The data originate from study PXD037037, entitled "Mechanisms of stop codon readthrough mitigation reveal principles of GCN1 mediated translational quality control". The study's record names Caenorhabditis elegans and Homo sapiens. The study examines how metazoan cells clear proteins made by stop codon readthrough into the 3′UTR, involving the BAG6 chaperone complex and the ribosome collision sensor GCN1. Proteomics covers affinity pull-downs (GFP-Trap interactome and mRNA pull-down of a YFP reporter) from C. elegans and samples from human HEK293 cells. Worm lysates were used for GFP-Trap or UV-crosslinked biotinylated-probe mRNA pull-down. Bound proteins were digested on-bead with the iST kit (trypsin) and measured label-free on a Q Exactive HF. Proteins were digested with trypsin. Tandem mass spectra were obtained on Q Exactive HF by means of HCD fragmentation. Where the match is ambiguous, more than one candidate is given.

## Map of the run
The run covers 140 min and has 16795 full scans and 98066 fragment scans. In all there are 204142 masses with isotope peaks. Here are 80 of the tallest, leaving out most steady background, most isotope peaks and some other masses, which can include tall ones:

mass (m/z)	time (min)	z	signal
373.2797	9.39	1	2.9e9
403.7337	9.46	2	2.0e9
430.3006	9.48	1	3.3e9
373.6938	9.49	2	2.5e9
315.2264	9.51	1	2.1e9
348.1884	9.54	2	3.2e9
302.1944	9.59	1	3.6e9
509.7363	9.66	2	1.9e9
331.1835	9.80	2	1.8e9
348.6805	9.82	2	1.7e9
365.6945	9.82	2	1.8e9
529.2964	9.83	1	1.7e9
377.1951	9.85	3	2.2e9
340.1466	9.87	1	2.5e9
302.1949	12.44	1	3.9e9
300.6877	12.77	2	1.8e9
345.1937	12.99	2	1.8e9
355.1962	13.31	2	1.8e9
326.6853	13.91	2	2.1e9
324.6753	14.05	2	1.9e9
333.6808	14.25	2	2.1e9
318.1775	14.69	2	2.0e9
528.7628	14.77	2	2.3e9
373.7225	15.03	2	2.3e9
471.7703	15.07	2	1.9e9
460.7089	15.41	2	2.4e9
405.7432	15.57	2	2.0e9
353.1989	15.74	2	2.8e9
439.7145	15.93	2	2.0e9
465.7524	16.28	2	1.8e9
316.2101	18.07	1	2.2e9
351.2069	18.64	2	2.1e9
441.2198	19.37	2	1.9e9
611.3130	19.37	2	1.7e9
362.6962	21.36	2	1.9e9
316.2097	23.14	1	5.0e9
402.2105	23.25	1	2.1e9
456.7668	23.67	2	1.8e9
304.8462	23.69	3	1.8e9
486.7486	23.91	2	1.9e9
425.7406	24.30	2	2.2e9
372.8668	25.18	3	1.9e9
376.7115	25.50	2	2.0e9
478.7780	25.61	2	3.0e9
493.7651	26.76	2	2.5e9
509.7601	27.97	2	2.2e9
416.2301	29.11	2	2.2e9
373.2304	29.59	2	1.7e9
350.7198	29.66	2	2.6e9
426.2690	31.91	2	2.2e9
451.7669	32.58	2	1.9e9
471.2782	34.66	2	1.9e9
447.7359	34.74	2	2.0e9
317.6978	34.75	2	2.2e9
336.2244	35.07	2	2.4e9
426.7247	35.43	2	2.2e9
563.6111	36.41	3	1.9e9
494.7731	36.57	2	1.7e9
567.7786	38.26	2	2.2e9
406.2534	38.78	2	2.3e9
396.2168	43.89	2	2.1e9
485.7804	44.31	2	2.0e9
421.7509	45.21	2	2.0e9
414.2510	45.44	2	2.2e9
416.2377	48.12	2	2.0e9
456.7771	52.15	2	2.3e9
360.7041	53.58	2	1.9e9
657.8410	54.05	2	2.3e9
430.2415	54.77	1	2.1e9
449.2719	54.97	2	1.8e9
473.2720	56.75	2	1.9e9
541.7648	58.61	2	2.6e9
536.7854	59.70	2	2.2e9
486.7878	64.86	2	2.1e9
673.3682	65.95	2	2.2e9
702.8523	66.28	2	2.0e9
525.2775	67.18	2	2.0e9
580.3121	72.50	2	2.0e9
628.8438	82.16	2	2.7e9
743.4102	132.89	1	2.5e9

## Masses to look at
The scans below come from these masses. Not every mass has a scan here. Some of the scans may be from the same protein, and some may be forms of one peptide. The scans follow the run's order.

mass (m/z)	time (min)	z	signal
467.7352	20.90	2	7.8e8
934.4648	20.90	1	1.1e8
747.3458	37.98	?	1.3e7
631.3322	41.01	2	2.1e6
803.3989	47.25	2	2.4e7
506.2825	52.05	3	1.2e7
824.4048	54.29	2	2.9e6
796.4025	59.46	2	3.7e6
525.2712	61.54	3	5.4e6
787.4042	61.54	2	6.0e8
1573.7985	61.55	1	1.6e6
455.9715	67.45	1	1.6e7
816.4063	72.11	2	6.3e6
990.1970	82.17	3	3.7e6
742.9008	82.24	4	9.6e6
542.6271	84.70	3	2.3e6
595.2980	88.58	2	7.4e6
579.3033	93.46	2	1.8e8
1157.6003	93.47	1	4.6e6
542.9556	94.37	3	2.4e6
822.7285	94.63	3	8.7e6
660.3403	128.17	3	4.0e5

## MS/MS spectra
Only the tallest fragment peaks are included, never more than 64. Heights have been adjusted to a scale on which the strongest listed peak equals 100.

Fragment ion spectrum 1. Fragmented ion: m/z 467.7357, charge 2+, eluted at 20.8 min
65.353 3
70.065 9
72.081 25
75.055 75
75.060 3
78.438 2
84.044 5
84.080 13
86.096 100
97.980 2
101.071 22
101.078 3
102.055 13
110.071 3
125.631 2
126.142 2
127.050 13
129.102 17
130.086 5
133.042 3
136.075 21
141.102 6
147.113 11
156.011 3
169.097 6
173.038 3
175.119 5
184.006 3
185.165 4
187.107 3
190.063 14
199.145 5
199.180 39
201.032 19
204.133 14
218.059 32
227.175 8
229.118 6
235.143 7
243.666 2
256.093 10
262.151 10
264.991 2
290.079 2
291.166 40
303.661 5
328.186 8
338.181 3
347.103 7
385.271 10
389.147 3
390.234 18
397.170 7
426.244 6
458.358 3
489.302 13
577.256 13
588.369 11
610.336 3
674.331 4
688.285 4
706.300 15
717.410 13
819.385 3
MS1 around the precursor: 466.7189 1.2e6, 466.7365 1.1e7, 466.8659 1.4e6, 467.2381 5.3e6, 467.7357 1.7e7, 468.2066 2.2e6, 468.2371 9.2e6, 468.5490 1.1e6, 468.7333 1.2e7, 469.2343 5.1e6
First choice: GC(+57.02)EVVVSGK [99%]
Peak assignments:
  147.11 y1
  204.13 y2
  291.17 y3
  390.23 y4
  489.30 y5
  588.37 y6
  717.41 y7
  218.06 b2
  347.10 b3
  129.10 y1-H2O
  130.09 y1-NH3
  187.11 y2-NH3
  190.06 a2
  328.19 internal-EVV
  389.15 internal-C(+57.02)EV
  72.08 immonium V
  84.04 immonium E-H2O
  84.08 immonium K-NH3
  102.06 immonium E
  133.04 immonium C(cam)

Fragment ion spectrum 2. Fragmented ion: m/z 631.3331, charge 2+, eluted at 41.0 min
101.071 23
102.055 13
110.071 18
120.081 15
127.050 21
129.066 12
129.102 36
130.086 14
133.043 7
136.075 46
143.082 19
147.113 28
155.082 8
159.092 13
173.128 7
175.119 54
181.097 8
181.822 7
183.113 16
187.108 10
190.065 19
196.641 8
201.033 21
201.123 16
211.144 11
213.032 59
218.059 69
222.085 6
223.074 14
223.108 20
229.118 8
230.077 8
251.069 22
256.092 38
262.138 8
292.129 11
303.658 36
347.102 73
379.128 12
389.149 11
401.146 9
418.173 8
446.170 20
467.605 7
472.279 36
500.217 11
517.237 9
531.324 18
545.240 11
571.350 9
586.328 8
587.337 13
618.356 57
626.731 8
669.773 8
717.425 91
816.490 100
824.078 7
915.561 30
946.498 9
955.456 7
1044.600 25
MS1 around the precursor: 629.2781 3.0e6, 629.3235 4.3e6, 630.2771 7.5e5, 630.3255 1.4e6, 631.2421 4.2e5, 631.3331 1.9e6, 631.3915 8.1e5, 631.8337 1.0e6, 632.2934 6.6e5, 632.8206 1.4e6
Compared with scan 1, the neutral mass is about 327.19 Da heavier. Recurring here: scan 1's b2 and b3. Shifted by that mass: that scan's y2 to 531.32 (y4 here), y3 to 618.36 (y5 here), y4 to 717.43 (y6 here), y5 to 816.49 (y7 here), y6 to 915.56 (y8 here).
First choice: GC(+57.02)EVVVSGK(+58.01)LR [70%]
Peak assignments:
  175.12 y1
  531.32 y4
  618.36 y5
  717.43 y6
  816.49 y7
  915.56 y8
  1044.60 y9
  218.06 b2
  347.10 b3
  446.17 b4
  545.24 b5
  190.07 a2
  418.17 a4
  187.11 internal-VS
  201.12 internal-EV-CO
  229.12 internal-EV
  389.15 internal-C(+57.02)EV
  102.06 immonium E
  133.04 immonium C(cam)

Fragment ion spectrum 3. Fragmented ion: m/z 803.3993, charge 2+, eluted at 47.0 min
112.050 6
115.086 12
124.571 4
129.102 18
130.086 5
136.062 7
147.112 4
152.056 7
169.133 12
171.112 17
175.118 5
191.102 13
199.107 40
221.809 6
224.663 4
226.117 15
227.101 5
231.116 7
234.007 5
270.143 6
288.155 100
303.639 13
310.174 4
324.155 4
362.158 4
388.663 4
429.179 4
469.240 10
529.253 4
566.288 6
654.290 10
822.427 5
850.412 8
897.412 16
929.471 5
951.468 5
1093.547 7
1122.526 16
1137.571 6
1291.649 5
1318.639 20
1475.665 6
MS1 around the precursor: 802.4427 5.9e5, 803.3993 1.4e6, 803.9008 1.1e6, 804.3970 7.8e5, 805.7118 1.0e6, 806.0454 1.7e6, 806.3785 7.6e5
First choice: GGKPEPP(+15.99)AM(+15.99)PQPVPTA [35%]
Peak assignments:
  191.10 y2
  288.16 y3
  1137.57 y11
  469.24 b5
  566.29 b6
  897.41 b9
  1122.53 b11
  1318.64 b13
  270.14 y3-H2O
  226.12 b3-NH3
  171.11 internal-PT-CO
  199.11 internal-PT
  227.10 internal-PE
  324.16 internal-PEP
  429.18 internal-PP(+15.99)AM(+15.99)
  654.29 internal-PP(+15.99)AM(+15.99)PQ

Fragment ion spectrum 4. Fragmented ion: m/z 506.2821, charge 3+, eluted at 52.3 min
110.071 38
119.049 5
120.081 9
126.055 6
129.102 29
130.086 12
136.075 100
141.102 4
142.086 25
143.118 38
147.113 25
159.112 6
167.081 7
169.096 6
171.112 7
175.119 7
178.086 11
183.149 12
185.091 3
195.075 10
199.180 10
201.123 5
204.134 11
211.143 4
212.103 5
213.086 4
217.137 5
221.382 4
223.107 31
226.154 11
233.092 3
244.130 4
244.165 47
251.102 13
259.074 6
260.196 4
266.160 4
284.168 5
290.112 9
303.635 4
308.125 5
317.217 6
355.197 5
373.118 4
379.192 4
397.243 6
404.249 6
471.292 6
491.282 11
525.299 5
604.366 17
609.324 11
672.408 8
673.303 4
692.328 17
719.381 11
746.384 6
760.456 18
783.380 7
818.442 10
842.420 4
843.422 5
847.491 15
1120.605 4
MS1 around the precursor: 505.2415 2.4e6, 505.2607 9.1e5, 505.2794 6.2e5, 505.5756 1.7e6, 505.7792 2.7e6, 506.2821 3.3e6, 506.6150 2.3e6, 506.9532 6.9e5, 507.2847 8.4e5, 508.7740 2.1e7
First choice: K(+58.01)PLPDHVSIVEPK [35%]
Peak assignments:
  147.11 y1
  244.17 y2
  1120.61 y10
  397.24 b3
  609.32 b5
  746.38 b6
  129.10 y1-H2O
  130.09 y1-NH3
  226.15 y2-H2O
  355.20 y3-H2O
  159.11 a1
  110.07 immonium H

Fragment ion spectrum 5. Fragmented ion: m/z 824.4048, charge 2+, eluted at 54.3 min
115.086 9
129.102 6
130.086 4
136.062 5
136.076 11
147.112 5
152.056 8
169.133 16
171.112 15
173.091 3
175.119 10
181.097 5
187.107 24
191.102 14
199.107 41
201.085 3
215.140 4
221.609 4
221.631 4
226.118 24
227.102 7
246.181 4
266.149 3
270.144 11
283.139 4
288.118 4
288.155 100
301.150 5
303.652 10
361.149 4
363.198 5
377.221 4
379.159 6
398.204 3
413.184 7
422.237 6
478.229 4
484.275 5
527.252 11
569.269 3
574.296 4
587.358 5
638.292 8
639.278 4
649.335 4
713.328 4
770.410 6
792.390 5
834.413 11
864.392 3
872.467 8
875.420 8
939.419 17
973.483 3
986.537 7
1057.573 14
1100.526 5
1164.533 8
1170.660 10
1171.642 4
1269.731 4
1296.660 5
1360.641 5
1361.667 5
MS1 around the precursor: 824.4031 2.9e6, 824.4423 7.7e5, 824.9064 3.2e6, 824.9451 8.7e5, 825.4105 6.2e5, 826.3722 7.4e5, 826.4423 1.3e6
First choice: GGK(+58.01)PEPPAM(+15.99)PQPVPTA [70%]
Peak assignments:
  191.10 y2
  288.16 y3
  484.28 y5
  301.15 b3
  398.20 b4
  527.25 b5
  792.39 b8
  939.42 b9
  1164.53 b11
  1360.64 b13
  173.09 y2-H2O
  270.14 y3-H2O
  283.14 b3-H2O
  875.42 b9-CH4SO
  1296.66 b13-CH4SO
  266.15 internal-PPA
  413.18 internal-PPAM(+15.99)
  422.24 internal-PQPV
  638.29 internal-PPAM(+15.99)PQ
  639.28 internal-PEPPAM(+15.99)

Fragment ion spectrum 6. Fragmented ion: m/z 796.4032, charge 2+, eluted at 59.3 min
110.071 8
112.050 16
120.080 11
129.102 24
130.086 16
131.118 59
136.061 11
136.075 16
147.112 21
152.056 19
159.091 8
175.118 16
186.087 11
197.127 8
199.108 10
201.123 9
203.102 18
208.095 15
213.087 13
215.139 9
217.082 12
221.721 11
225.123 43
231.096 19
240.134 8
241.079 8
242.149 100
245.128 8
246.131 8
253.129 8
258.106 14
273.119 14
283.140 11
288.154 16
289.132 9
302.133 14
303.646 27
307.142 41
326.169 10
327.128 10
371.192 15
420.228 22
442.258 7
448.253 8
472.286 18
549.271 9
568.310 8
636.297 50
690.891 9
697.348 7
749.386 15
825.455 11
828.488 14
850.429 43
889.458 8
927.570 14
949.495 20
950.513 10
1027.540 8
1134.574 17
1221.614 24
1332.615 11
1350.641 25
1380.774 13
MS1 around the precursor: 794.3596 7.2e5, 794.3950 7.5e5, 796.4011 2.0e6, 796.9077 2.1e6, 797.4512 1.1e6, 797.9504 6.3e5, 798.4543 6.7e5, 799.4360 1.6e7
First choice: LQESGQVTISELC(+57.02)K [99%]
Peak assignments:
  147.11 y1
  307.14 y2
  420.23 y3
  549.27 y4
  636.30 y5
  749.39 y6
  850.43 y7
  949.50 y8
  1134.57 y10
  1221.61 y11
  1350.64 y12
  242.15 b2
  371.19 b3
  129.10 y1-H2O
  130.09 y1-NH3
  289.13 y2-H2O
  225.12 b2-NH3
  186.09 internal-GQ
  197.13 internal-TI-H2O
  201.12 internal-VT
  215.14 internal-TI
  217.08 internal-ES
  258.11 internal-QE
  273.12 internal-SGQ

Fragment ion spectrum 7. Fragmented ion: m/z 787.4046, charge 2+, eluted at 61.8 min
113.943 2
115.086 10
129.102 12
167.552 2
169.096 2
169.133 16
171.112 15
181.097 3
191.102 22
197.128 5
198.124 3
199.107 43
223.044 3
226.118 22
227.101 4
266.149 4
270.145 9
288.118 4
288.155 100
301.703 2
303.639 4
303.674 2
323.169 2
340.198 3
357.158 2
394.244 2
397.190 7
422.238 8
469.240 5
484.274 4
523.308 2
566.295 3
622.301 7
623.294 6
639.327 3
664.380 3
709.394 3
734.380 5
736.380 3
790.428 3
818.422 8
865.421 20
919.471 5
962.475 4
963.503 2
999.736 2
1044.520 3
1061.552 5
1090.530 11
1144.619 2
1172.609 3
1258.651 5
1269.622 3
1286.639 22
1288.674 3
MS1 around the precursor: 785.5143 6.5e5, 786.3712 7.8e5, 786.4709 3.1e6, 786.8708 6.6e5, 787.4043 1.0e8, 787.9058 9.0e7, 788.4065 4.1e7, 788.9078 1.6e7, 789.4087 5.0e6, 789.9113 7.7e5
First choice: GGKPEPPAMPQPVPTA [99%]
Peak assignments:
  191.10 y2
  288.16 y3
  484.27 y5
  709.39 y7
  340.20 b4
  469.24 b5
  566.30 b6
  734.38 b8
  865.42 b9
  962.48 b10
  1090.53 b11
  1286.64 b13
  270.15 y3-H2O
  226.12 b3-NH3
  323.17 b4-NH3
  1269.62 b13-NH3
  1258.65 a13
  169.10 internal-PA
  169.13 internal-PV-CO
  171.11 internal-PT-CO
  181.10 internal-PT-H2O
  197.13 internal-PV
  199.11 internal-PT
  227.10 internal-PE
  266.15 internal-PPA
  357.16 internal-MPQ
  397.19 internal-PPAM
  422.24 internal-PQPV
  622.30 internal-PPAMPQ

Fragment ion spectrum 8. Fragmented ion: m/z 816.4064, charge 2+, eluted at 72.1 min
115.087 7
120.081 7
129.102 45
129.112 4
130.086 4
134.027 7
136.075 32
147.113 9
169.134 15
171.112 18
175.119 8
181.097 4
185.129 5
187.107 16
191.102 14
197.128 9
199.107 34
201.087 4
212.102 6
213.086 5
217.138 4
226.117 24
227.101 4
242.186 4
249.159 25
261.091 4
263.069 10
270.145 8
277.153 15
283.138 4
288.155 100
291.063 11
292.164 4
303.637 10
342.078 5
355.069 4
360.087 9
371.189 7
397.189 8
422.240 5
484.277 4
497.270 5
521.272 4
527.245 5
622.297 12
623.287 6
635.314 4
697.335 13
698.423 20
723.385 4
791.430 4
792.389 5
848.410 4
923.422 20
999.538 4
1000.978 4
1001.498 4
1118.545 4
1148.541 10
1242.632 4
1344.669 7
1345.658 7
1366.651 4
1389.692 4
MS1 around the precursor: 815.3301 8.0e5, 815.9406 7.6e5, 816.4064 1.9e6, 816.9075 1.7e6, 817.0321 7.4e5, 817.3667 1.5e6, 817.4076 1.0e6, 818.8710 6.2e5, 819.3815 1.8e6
First choice: GGK(+58.01)PEPPAMPQPVPTA [35%]
Peak assignments:
  191.10 y2
  288.16 y3
  484.28 y5
  527.25 b5
  792.39 b8
  923.42 b9
  1148.54 b11
  1344.67 b13
  270.15 y3-H2O
  283.14 b3-H2O
  397.19 internal-PPAM
  422.24 internal-PQPV
  622.30 internal-PPAMPQ
  623.29 internal-PEPPAM

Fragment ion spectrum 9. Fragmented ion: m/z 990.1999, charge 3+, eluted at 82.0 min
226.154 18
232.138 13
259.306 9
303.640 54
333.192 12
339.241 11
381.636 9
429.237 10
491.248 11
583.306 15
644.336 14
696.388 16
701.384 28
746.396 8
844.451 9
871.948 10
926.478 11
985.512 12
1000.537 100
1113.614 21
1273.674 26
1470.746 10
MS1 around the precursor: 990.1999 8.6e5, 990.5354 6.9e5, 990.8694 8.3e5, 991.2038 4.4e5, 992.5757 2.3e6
First choice: no peptide assigned

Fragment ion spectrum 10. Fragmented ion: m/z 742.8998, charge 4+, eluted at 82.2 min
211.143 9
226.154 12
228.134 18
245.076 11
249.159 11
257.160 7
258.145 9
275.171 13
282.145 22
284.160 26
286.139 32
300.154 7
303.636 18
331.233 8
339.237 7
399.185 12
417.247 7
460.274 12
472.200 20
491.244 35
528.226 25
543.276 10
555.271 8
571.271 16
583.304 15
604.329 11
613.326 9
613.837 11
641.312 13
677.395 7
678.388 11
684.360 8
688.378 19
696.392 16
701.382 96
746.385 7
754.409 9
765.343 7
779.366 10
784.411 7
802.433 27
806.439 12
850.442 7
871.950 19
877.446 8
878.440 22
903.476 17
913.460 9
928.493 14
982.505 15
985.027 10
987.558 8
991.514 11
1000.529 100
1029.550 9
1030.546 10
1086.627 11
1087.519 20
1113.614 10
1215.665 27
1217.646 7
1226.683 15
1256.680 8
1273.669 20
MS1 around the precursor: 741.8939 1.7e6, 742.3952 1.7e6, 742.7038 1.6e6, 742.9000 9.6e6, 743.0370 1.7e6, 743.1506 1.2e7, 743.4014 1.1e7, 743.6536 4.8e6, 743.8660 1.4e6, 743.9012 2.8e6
First choice: KPLPDHVSIVEPK(+58.01)DEILPTTPISEQK [70%]
Peak assignments:
  275.17 y2
  491.24 y4
  604.33 y5
  701.38 y6
  802.43 y7
  903.48 y8
  1000.53 y9
  1113.61 y10
  1226.68 y11
  991.51 y17++
  877.45 y23+++
  226.15 b2
  339.24 b3
  688.38 b6
  987.56 b9
  1086.63 b10
  1215.67 b11
  871.95 b15++
  928.49 b16++
  985.03 b17++
  257.16 y2-H2O
  258.15 y2-NH3
  684.36 y6-NH3
  784.41 y7-H2O
  982.51 y9-H2O
  211.14 internal-PL
  245.08 internal-DE
  282.15 internal-PTT-H2O
  284.16 internal-PK(+58.01)
  300.15 internal-PTT
  399.19 internal-PK(+58.01)D
  528.23 internal-EPK(+58.01)D
  641.31 internal-PK(+58.01)DEI

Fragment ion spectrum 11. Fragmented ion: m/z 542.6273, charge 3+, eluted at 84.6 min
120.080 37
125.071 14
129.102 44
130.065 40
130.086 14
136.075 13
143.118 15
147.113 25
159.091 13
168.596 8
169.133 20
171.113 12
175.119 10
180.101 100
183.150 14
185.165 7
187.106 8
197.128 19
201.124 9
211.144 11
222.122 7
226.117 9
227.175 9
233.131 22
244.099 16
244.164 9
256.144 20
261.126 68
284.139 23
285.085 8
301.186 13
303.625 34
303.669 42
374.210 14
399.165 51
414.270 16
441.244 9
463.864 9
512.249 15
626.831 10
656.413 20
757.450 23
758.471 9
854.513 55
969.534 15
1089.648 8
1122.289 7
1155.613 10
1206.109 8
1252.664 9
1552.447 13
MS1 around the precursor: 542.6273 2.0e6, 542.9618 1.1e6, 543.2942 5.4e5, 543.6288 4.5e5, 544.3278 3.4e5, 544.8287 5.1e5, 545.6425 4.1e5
First choice: IM(+15.99)LPWDPTGK(+57.02)IGPK [75%]
Peak assignments:
  147.11 y1
  244.16 y2
  301.19 y3
  414.27 y4
  656.41 y6
  757.45 y7
  854.51 y8
  969.53 y9
  1155.61 y10
  1252.66 y11
  626.83 y11++
  261.13 b2
  374.21 b3
  129.10 y1-H2O
  130.09 y1-NH3
  197.13 b2-CH4SO
  233.13 a2
  399.17 internal-PWD
  441.24 internal-PTGK(+57.02)
  512.25 internal-LPWD
  159.09 immonium W

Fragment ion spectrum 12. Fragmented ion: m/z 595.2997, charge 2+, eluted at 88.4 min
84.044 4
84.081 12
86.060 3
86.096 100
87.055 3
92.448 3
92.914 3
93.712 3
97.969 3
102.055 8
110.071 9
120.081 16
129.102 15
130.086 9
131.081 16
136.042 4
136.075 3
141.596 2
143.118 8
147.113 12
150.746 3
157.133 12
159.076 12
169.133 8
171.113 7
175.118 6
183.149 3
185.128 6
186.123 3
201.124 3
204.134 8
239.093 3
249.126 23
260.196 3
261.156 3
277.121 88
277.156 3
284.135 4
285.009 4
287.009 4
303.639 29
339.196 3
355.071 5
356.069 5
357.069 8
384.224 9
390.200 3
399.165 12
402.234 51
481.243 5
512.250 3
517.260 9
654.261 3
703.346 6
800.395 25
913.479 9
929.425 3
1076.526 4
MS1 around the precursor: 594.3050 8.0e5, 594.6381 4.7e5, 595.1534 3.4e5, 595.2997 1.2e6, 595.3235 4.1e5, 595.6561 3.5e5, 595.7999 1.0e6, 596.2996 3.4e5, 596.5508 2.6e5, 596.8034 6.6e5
First choice: IM(+31.99)LPWDPTGK [85%]
Peak assignments:
  147.11 y1
  204.13 y2
  402.23 y4
  517.26 y5
  703.35 y6
  800.40 y7
  913.48 y8
  277.12 b2
  390.20 b3
  129.10 y1-H2O
  130.09 y1-NH3
  186.12 y2-H2O
  384.22 y4-H2O
  249.13 a2
  131.08 internal-TG-CO
  159.08 internal-TG
  399.17 internal-PWD
  512.25 internal-LPWD
  84.08 immonium K-NH3
  86.10 immonium L/I

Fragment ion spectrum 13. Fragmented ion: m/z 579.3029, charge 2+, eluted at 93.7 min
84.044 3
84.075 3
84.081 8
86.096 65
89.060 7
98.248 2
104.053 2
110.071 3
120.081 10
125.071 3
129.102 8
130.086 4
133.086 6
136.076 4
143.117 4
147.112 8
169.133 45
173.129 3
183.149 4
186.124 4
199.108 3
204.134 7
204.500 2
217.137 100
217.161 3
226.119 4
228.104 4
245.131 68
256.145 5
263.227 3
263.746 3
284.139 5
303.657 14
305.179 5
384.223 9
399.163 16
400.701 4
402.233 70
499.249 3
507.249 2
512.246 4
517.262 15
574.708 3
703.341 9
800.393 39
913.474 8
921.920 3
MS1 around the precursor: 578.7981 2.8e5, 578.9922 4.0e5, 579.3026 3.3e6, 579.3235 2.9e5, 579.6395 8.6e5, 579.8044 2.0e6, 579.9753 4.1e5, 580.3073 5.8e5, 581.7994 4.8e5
Relative to scan 12, this peptide measures about 31.99 Da lighter. Recurring here: that scan's y1, y2, y4, y5, y6, y7 and y8. Moved by the same mass: that scan's b2 to 245.13.
First choice: IMLPWDPTGK [99%]
Peak assignments:
  147.11 y1
  204.13 y2
  305.18 y3
  402.23 y4
  517.26 y5
  703.34 y6
  800.39 y7
  400.70 y7++
  913.47 y8
  245.13 b2
  129.10 y1-H2O
  130.09 y1-NH3
  186.12 y2-H2O
  384.22 y4-H2O
  499.25 y5-H2O
  217.14 a2
  199.11 internal-PT
  256.15 internal-PW-CO
  284.14 internal-PW
  399.16 internal-PWD
  512.25 internal-LPWD
  84.08 immonium K-NH3
  86.10 immonium L/I
  104.05 immonium M

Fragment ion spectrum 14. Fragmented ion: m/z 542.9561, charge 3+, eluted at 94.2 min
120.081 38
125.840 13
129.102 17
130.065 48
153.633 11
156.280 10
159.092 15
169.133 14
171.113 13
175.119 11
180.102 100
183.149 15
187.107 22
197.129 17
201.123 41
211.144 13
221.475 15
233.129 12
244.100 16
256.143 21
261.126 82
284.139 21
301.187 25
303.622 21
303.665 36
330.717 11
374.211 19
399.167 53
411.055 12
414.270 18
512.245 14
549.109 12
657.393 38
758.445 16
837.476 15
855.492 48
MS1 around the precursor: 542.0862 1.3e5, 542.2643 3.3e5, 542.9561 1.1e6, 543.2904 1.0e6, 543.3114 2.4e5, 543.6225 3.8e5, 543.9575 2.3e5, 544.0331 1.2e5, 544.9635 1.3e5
First choice: IM(+15.99)LPWDPTGK(+58.01)IGPK [75%]
Peak assignments:
  301.19 y3
  414.27 y4
  657.39 y6
  758.45 y7
  855.49 y8
  261.13 b2
  374.21 b3
  129.10 y1-H2O
  837.48 y8-H2O
  197.13 b2-CH4SO
  233.13 a2
  399.17 internal-PWD
  159.09 immonium W

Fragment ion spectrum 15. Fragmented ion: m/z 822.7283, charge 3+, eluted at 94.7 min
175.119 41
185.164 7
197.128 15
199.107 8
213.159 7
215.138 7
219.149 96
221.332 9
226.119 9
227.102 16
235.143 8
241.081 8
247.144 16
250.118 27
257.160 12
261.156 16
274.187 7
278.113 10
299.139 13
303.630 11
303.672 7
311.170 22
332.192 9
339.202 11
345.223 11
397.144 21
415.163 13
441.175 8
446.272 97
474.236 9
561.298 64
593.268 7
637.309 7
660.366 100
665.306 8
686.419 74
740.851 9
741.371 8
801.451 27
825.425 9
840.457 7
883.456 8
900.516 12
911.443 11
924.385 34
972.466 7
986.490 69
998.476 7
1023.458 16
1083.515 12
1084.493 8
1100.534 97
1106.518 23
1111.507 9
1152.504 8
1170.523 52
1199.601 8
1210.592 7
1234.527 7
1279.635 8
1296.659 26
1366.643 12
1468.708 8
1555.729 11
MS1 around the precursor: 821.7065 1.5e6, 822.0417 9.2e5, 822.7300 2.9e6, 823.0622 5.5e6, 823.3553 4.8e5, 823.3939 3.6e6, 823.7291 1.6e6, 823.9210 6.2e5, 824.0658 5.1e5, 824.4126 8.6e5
First choice: FVD(-18.01)GLM(+15.99)IHSGDPVNYYVDTAVR [80%]
Peak assignments:
  175.12 y1
  274.19 y2
  345.22 y3
  446.27 y4
  561.30 y5
  660.37 y6
  986.49 y8
  1100.53 y9
  1199.60 y10
  1296.66 y11
  1468.71 y13
  1555.73 y14
  247.14 b2
  911.44 b8
  998.48 b9
  1170.52 b11
  1366.64 b13
  740.85 b14++
  257.16 y2-NH3
  1083.52 y9-NH3
  1279.64 y11-NH3
  1106.52 b11-CH4SO
  1152.50 b11-H2O
  219.15 a2
  197.13 internal-PV
  250.12 internal-NY-CO
  278.11 internal-NY
  311.17 internal-PVN
  397.14 internal-HSGD
  415.16 internal-D(-18.01)GLM(+15.99)
  441.18 internal-NYY
  474.24 internal-PVNY

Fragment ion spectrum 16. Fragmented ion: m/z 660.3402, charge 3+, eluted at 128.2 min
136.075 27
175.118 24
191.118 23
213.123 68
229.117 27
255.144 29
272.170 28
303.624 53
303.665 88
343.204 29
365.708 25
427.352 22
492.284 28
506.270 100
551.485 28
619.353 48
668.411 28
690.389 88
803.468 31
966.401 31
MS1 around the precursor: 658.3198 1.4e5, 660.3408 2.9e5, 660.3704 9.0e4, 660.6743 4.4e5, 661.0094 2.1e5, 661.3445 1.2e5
First choice: LDVSSDSFDPLLALYAPR [99%]
Peak assignments:
  175.12 y1
  272.17 y2
  343.20 y3
  506.27 y4
  619.35 y5
  690.39 y6
  803.47 y7
  229.12 b2
  966.40 b9
  255.14 y2-NH3
  136.08 immonium Y

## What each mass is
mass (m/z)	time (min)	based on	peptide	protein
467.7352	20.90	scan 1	GC(+57.02)EVVVSGK	RPS3
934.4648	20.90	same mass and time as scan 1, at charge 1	GC(+57.02)EVVVSGK	RPS3
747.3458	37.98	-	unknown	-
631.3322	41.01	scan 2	GC(+57.02)EVVVSGK(+58.01)LR (uncertain)	RPS3, if the peptide is right
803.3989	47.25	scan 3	GGKPEPP(+15.99)AM(+15.99)PQPVPTA (only a guess)	RPS3, if the peptide is right
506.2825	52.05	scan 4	K(+58.01)PLPDHVSIVEPK (only a guess)	RPS3, if the peptide is right
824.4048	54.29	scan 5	GGK(+58.01)PEPPAM(+15.99)PQPVPTA (uncertain)	RPS3, if the peptide is right
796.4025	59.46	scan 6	LQESGQVTISELC(+57.02)K	UFL1
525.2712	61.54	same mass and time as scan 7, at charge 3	GGKPEPPAMPQPVPTA	RPS3
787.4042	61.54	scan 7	GGKPEPPAMPQPVPTA	RPS3
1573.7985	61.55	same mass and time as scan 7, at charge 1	GGKPEPPAMPQPVPTA	RPS3
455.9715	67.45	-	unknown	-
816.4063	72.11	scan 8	GGK(+58.01)PEPPAMPQPVPTA (only a guess)	RPS3, if the peptide is right
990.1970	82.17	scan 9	unknown	-
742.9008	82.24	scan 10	KPLPDHVSIVEPK(+58.01)DEILPTTPISEQK (uncertain)	RPS3, if the peptide is right
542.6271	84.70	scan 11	IM(+15.99)LPWDPTGK(+57.02)IGPK (uncertain)	RPS3, if the peptide is right
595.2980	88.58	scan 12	IM(+31.99)LPWDPTGK	RPS3
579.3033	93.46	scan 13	IMLPWDPTGK	RPS3
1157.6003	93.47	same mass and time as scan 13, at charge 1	IMLPWDPTGK	RPS3
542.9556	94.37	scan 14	IM(+15.99)LPWDPTGK(+58.01)IGPK (uncertain)	RPS3, if the peptide is right
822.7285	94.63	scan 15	FVD(-18.01)GLM(+15.99)IHSGDPVNYYVDTAVR (uncertain)	RPS3, if the peptide is right
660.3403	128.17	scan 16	LDVSSDSFDPLLALYAPR	LSM11

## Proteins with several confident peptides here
- Scans 1, 7, 12 and 13: 3 peptides of Small ribosomal subunit protein uS3 (RPS3, P23396, Homo sapiens). These scans cover residues 133-141, 188-197 and 228-243 of its 243 residues. Scans 2, 3, 4, 5, 8, 10, 11, 14 and 15 may belong here too.